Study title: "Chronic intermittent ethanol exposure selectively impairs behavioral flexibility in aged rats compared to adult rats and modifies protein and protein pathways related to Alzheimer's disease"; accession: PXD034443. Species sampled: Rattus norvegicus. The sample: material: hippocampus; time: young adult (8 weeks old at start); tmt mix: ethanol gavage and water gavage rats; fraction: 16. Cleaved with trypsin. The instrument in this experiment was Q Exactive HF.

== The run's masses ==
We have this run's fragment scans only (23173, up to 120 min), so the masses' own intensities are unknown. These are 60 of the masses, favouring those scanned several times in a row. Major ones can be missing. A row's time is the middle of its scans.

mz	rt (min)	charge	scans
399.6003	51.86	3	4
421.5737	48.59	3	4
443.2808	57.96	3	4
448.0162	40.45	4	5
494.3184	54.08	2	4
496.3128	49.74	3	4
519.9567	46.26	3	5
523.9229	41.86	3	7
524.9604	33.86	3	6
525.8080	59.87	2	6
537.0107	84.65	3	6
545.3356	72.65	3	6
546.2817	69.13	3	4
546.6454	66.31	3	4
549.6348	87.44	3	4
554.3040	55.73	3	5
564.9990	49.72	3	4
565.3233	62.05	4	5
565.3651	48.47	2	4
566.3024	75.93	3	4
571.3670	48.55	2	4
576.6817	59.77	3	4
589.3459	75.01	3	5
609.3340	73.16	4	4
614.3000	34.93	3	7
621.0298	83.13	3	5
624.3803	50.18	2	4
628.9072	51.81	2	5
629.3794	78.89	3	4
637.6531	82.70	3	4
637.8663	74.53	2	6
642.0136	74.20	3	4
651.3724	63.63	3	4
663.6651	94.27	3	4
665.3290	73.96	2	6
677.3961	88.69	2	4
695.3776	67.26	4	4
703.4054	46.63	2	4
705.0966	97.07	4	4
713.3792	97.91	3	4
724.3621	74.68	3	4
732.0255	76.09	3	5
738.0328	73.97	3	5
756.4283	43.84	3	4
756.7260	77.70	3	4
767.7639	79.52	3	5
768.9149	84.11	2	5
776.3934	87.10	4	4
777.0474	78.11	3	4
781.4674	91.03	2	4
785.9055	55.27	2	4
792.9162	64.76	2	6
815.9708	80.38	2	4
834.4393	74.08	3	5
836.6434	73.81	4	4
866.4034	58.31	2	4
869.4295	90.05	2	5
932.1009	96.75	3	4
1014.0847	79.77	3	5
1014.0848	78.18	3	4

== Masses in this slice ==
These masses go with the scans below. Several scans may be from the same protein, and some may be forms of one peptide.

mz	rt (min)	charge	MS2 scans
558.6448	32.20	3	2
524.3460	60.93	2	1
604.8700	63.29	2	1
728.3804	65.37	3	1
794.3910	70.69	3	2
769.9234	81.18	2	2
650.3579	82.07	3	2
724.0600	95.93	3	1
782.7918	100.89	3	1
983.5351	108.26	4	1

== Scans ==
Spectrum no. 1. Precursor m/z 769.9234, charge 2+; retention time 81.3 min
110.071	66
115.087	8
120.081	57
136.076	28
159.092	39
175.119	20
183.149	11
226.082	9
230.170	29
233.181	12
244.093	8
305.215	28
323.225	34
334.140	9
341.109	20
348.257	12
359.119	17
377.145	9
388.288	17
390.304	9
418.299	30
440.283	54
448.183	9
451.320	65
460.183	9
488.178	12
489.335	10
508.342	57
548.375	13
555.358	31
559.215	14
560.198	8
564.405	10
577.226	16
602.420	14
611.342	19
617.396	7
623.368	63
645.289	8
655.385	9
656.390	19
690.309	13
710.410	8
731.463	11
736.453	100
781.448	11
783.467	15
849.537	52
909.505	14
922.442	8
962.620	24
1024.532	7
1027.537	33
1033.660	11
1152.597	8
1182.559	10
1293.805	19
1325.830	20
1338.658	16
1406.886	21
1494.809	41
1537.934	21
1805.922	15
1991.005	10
Peptide matches: {"ENDFALIIDGK[TMTpro]": "99%"}
Ions assigned: 451.320 is y1, 508.342 is y2, 623.368 is y3, 736.453 is y4, 849.537 is y5, 962.620 is y6, 1033.660 is y7, 244.093 is b2, 359.119 is b3, 577.226 is b5, 690.309 is b6, 226.082 is b2-18, 341.109 is b3-18, 488.178 is b4-18, 559.215 is b5-18, 560.198 is b5-17, 334.140 is DFA internal, 377.145 is NDF internal, 448.183 is NDFA internal, 120.081 is immonium F, 305.215 is tag ion

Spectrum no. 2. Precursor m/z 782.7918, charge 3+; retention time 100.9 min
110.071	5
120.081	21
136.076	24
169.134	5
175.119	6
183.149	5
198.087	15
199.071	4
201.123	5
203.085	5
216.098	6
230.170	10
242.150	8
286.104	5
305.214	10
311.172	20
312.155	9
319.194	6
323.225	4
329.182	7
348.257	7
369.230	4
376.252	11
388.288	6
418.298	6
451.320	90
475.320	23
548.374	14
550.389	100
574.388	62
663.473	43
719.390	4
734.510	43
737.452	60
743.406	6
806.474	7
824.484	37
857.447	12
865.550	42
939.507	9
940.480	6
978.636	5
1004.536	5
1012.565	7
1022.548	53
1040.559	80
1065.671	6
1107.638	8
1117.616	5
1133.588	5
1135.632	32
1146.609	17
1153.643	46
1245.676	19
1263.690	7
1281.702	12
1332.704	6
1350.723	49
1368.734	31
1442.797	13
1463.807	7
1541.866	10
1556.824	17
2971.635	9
Peptide matches: {"[TMTpro]-AVVYSN[Deamidated]TIQSIMAIVK[TMTpro]": "99%"}
Ions assigned: 451.320 is y1, 550.389 is y2, 663.473 is y3, 734.510 is y4, 865.550 is y5, 978.636 is y6, 1065.671 is y7, 376.252 is b1, 475.320 is b2, 574.388 is b3, 737.452 is b4, 824.484 is b5, 939.507 is b6, 1040.559 is b7, 1153.643 is b8, 1281.702 is b9, 1368.734 is b10, 806.474 is b5-18, 1022.548 is b7-18, 1135.632 is b8-18, 1263.690 is b9-18, 1350.723 is b10-18, 1463.807 is b11-18, 348.257 is a1, 1012.565 is a7, 198.087 is QS-18 internal, 201.123 is SI internal, 203.085 is MA internal, 216.098 is QS internal, 242.150 is IQ internal, 311.172 is IQS-18 internal, 329.182 is IQS internal, 136.076 is immonium Y, 305.214 is tag ion

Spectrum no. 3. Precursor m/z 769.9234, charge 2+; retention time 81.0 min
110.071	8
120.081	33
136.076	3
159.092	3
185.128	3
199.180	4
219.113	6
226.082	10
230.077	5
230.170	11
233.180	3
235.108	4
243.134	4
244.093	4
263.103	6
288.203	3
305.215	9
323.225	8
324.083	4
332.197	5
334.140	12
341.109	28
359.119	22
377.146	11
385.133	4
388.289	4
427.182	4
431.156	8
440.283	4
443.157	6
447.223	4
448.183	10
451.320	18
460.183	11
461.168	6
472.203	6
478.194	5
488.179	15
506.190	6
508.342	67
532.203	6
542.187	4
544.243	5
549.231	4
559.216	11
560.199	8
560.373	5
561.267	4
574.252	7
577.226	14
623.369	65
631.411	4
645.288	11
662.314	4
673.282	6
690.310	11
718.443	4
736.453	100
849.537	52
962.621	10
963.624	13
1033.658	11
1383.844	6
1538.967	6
Same precursor as scan 1 and at about the same time. Shared peaks include that scan's b6, y1, y2, y3, y4, y5, y6 and y7.
Peptide matches: {"ENDFALIIDGK[TMTpro]": "99%"}
Ions assigned: 451.320 is y1, 508.342 is y2, 623.369 is y3, 736.453 is y4, 849.537 is y5, 962.621 is y6, 1033.658 is y7, 244.093 is b2, 359.119 is b3, 506.190 is b4, 577.226 is b5, 690.310 is b6, 718.443 is y4-18, 226.082 is b2-18, 341.109 is b3-18, 488.179 is b4-18, 559.216 is b5-18, 560.199 is b5-17, 673.282 is b6-17, 478.194 is a4, 549.231 is a5, 662.314 is a6, 185.128 is AL internal, 219.113 is FA internal, 230.077 is ND internal, 235.108 is DF-28 internal, 263.103 is DF internal, 332.197 is FAL internal, 334.140 is DFA internal, 377.146 is NDF internal, 447.223 is DFAL internal, 448.183 is NDFA internal, 120.081 is immonium F, 305.215 is tag ion

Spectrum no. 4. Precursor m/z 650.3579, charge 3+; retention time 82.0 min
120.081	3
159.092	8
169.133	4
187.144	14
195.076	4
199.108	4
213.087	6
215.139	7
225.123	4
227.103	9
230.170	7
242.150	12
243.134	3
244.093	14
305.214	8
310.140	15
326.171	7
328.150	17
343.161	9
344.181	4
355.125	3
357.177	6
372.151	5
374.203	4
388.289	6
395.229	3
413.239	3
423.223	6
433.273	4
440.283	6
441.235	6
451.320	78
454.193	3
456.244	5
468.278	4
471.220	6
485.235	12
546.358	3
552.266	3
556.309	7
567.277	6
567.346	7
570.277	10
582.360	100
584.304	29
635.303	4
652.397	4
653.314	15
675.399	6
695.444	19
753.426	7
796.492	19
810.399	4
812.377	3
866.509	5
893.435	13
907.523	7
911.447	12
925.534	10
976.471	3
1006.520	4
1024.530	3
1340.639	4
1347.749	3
Peptide matches: {"LQDQVPETIETLMK[TMTpro]": "99%"}
Ions assigned: 451.320 is y1, 582.360 is y2, 695.444 is y3, 796.492 is y4, 925.534 is y5, 242.150 is b2, 357.177 is b3, 485.235 is b4, 584.304 is b5, 810.399 is b7, 911.447 is b8, 1024.530 is b9, 907.523 is y5-18, 1347.749 is y9-18, 225.123 is b2-17, 567.277 is b5-17, 893.435 is b8-18, 1006.520 is b9-18, 556.309 is a5, 187.144 is TI-28 internal, 199.108 is PE-28 internal, 215.139 is TI internal, 227.103 is PE internal, 243.134 is IE internal, 244.093 is QD internal, 310.140 is PET-18 internal, 326.171 is VPE internal, 328.150 is PET internal, 343.161 is DQV internal, 344.181 is ETI internal, 372.151 is QDQ internal, 441.235 is PETI internal, 471.220 is QDQV internal, 570.277 is PETIE internal, 305.214 is tag ion

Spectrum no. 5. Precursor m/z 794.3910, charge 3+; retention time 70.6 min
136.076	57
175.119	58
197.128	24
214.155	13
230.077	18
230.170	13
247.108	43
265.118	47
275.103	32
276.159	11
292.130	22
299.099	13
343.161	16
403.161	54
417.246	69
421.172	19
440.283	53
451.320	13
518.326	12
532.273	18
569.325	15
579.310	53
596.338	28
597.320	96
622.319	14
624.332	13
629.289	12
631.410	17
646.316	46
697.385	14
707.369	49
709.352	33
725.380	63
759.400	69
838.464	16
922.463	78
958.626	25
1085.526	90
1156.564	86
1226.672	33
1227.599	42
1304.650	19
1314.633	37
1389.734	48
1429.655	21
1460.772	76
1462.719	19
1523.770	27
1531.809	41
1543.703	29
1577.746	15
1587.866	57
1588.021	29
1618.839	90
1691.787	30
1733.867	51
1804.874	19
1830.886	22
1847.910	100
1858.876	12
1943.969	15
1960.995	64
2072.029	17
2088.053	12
Peptide matches: {"[TMTpro]-EYQLNDSAAYYLNDLER": "99%"}
Ions assigned: 175.119 is y1, 417.246 is y3, 532.273 is y4, 646.316 is y5, 759.400 is y6, 922.463 is y7, 1085.526 is y8, 1156.564 is y9, 1227.599 is y10, 1314.633 is y11, 1429.655 is y12, 1543.703 is y13, 597.320 is b2, 725.380 is b3, 838.464 is b4, 629.289 is y5-17, 579.310 is b2-18, 707.369 is b3-18, 569.325 is a2, 697.385 is a3, 230.077 is ND internal, 292.130 is YQ internal, 343.161 is LND internal, 136.076 is immonium Y

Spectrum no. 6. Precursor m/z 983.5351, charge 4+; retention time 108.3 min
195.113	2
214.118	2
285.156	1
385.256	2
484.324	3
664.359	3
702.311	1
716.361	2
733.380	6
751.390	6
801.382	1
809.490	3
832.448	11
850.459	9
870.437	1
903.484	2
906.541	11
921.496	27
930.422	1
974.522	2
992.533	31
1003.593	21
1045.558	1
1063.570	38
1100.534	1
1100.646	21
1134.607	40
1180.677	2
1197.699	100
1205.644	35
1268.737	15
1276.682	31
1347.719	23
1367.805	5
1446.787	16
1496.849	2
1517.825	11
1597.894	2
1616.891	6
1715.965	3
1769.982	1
Peptide matches: {"[TMTpro]-GSSGASVAAAAAAAVAVVESMVTATEVAPPPPPVEVPIR": "99%"}
Ions assigned: 385.256 is y3, 484.324 is y4, 809.490 is y7, 906.541 is y8, 1003.593 is y9, 1100.646 is y10, 1197.699 is y11, 1268.737 is y12, 1367.805 is y13, 1496.849 is y14, 1597.894 is y15, 1769.982 is y17, 664.359 is b5, 751.390 is b6, 850.459 is b7, 921.496 is b8, 992.533 is b9, 1063.570 is b10, 1134.607 is b11, 1205.644 is b12, 1276.682 is b13, 1347.719 is b14, 1446.787 is b15, 1517.825 is b16, 1616.891 is b17, 1715.965 is b18, 1180.677 is y11-17, 733.380 is b6-18, 832.448 is b7-18, 903.484 is b8-18, 974.522 is b9-18, 1045.558 is b10-18, 195.113 is PP internal, 214.118 is AAA internal, 285.156 is AAAA internal

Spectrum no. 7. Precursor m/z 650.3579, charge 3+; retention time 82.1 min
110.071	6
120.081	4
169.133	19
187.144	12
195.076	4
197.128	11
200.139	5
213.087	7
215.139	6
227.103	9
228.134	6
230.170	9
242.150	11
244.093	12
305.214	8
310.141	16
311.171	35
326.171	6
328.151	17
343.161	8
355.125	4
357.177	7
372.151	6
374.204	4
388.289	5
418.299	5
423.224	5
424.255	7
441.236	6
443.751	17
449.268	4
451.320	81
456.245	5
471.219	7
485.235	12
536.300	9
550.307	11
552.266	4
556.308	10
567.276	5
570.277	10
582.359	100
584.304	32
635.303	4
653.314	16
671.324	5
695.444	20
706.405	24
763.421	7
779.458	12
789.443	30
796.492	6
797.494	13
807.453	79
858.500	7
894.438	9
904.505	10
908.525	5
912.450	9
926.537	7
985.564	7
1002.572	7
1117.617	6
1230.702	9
The same precursor as scan 4 and at about the same time. Recurring here: that scan's b2, b3, b4, b5, y1, y2, y3 and y4.
Peptide matches: {"LQDQVPETIETLMK[TMTpro]": "99%"}
Ions assigned: 451.320 is y1, 582.359 is y2, 695.444 is y3, 796.492 is y4, 242.150 is b2, 357.177 is b3, 485.235 is b4, 584.304 is b5, 567.276 is b5-17, 556.308 is a5, 310.141 is PET-18 internal, 326.171 is VPE internal, 328.151 is PET internal, 343.161 is DQV internal, 372.151 is QDQ internal, 441.236 is PETI internal, 471.219 is QDQV internal, 570.277 is PETIE internal, 671.324 is PETIET internal, 305.214 is tag ion

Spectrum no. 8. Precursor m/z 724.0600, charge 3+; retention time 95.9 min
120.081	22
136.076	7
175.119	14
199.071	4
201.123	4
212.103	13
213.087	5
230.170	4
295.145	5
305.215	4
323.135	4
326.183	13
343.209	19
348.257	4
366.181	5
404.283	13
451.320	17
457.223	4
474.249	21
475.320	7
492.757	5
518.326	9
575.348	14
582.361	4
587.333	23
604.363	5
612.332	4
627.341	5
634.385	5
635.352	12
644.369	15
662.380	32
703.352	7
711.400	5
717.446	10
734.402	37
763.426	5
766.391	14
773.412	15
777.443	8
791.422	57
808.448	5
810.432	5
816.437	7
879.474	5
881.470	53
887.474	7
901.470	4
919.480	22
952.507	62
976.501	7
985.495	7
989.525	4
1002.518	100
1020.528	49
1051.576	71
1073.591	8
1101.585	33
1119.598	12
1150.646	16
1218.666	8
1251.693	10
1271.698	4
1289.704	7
Peptide matches: {"[TMTpro]-VNGSEQTVVAFFIMPAR": "99%"}
Ions assigned: 175.119 is y1, 343.209 is y3, 474.249 is y4, 587.333 is y5, 734.402 is y6, 881.470 is y7, 952.507 is y8, 1051.576 is y9, 1150.646 is y10, 1251.693 is y11, 404.283 is b1, 518.326 is b2, 575.348 is b3, 662.380 is b4, 791.422 is b5, 919.480 is b6, 1020.528 is b7, 1119.598 is b8, 1218.666 is b9, 1289.704 is b10, 326.183 is y3-17, 457.223 is y4-17, 644.369 is b4-18, 773.412 is b5-18, 901.470 is b6-18, 1002.518 is b7-18, 1101.585 is b8-18, 1271.698 is b10-18, 634.385 is a4, 763.426 is a5, 201.123 is TV internal, 295.145 is FF internal, 366.181 is AFF internal, 120.081 is immonium F, 305.215 is tag ion

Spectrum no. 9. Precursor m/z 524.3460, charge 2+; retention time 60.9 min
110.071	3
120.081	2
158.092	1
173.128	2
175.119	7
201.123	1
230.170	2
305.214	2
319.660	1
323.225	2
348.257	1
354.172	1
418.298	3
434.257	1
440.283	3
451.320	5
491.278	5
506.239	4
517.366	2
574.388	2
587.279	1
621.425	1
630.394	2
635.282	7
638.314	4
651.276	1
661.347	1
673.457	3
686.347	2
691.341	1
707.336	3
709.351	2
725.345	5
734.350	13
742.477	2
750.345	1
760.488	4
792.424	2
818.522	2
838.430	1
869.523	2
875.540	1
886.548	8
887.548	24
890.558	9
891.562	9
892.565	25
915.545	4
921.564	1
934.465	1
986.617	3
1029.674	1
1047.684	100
Peptide matches: {"[TMTpro]-LVGVSLR": "85%"}
Ions assigned: 175.119 is y1, 630.394 is y6, 418.298 is b1, 517.366 is b2, 574.388 is b3, 673.457 is b4, 760.488 is b5, 158.092 is y1-17, 742.477 is b5-18, 1047.684 is prec, 305.214 is tag ion

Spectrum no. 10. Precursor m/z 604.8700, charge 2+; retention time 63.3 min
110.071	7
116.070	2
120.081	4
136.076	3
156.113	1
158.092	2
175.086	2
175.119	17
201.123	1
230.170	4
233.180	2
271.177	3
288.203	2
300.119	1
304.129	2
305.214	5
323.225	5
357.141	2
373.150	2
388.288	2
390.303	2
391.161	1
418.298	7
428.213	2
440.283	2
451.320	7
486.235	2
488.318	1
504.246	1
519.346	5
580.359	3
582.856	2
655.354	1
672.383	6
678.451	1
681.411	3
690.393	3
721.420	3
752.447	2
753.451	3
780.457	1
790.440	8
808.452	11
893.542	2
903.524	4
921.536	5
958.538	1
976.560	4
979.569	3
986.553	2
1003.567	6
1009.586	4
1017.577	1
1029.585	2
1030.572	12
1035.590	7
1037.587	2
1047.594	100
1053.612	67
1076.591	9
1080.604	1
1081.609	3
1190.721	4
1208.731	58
Peptide matches: {"[TMTpro]-IGVM[Oxidation]SLIR": "90%"}
Ions assigned: 175.119 is y1, 288.203 is y2, 488.318 is y4, 418.298 is b1, 721.420 is b4, 808.452 is b5, 921.536 is b6, 158.092 is y1-17, 271.177 is y2-17, 790.440 is b5-18, 903.524 is b6-18, 390.303 is a1, 780.457 is a5, 893.542 is a6, 1208.731 is prec, 305.214 is tag ion

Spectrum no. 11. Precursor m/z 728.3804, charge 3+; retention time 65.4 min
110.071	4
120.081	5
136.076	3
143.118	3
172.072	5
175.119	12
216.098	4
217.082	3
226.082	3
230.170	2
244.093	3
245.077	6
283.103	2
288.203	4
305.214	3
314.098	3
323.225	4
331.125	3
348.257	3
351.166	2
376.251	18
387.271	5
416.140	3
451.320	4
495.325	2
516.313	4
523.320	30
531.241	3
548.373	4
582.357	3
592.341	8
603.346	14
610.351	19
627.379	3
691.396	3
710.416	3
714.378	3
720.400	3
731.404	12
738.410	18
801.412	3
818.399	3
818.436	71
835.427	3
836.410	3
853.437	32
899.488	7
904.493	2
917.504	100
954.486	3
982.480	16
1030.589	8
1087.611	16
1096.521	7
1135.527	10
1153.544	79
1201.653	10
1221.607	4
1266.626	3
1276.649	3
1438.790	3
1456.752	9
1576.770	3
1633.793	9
Peptide matches: {"[TMTpro]-AFSQDENGIVSQSEVIR": "99%"}
Ions assigned: 175.119 is y1, 288.203 is y2, 387.271 is y3, 516.313 is y4, 603.346 is y5, 731.404 is y6, 818.436 is y7, 917.504 is y8, 1030.589 is y9, 1087.611 is y10, 1201.653 is y11, 376.251 is b1, 523.320 is b2, 610.351 is b3, 738.410 is b4, 853.437 is b5, 982.480 is b6, 1096.521 is b7, 1153.544 is b8, 1266.626 is b9, 714.378 is y6-17, 801.412 is y7-17, 899.488 is y8-18, 592.341 is b3-18, 720.400 is b4-18, 835.427 is b5-18, 836.410 is b5-17, 1135.527 is b8-18, 348.257 is a1, 495.325 is a2, 582.357 is a3, 710.416 is a4, 954.486 is a6, 172.072 is NG internal, 216.098 is SQ internal, 217.082 is SE internal, 244.093 is QD internal, 245.077 is DE internal, 331.125 is SQD internal, 416.140 is DENG internal, 120.081 is immonium F, 305.214 is tag ion

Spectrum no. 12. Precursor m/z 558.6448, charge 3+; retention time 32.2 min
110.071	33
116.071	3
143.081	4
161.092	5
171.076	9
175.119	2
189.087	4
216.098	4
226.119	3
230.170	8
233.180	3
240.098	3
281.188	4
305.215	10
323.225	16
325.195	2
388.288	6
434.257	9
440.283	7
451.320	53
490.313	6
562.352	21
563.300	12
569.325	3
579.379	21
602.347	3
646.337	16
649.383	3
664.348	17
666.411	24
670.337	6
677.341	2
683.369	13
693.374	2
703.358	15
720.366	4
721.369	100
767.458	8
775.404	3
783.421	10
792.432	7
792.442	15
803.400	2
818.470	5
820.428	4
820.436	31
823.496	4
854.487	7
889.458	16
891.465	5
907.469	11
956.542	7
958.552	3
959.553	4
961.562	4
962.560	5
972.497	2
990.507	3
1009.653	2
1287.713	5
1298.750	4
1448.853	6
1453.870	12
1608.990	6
Peptide matches: {"[TMTpro]-EETGVSTSQK[TMTpro]": "99%"}
Ions assigned: 451.320 is y1, 579.379 is y2, 666.411 is y3, 767.458 is y4, 854.487 is y5, 434.257 is b1, 563.300 is b2, 664.348 is b3, 721.369 is b4, 820.436 is b5, 907.469 is b6, 562.352 is y2-17, 649.383 is y3-17, 325.195 is y3-17^2, 646.337 is b3-18, 703.358 is b4-18, 889.458 is b6-18, 990.507 is b7-18, 693.374 is a4, 792.442 is a5, 161.092 is ST-28 internal, 171.076 is ST-18 internal, 189.087 is ST internal, 216.098 is SQ internal, 305.215 is tag ion

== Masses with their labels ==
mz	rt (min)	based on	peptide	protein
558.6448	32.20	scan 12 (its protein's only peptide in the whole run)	[TMTpro]-EETGVSTSQK[TMTpro]	Timm21 (rests on one peptide)
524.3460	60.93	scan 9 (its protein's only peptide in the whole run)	[TMTpro]-LVGVSLR	Tyro3 (rests on one peptide)
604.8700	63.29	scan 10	[TMTpro]-IGVM[Oxidation]SLIR	Chd4
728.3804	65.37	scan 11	[TMTpro]-AFSQDENGIVSQSEVIR	Atp8a1
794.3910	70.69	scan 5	[TMTpro]-EYQLNDSAAYYLNDLER	Gnai2
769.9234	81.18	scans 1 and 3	ENDFALIIDGK[TMTpro]	Atp8a1
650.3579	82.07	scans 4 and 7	LQDQVPETIETLMK[TMTpro]	Atp8a1
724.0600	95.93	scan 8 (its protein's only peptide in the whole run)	[TMTpro]-VNGSEQTVVAFFIMPAR	Gys1 (rests on one peptide)
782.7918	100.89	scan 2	[TMTpro]-AVVYSN[Deamidated]TIQSIMAIVK[TMTpro]	Gnai2
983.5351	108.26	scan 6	[TMTpro]-GSSGASVAAAAAAAVAVVESMVTATEVAPPPPPVEVPIR	Chd4

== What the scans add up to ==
- Scans 1, 3, 4, 7 and 11: 3 peptides of Phospholipid-transporting ATPase (Atp8a1, A6JDA0). These scans cover residues 648-661, 722-732 and 1060-1076 of its 1088 residues.
- Scans 2 and 5: 2 peptides of Guanine nucleotide-binding protein G(i) subunit alpha-2 (Gnai2, P04897). These scans cover residues 71-86 and 146-162 of its 355 residues.
- Scans 6 and 10: 2 peptides of Chromodomain-helicase-DNA-binding protein 4 (Chd4, E9PU01). These scans cover residues 220-258 and 1496-1503 of its 1928 residues.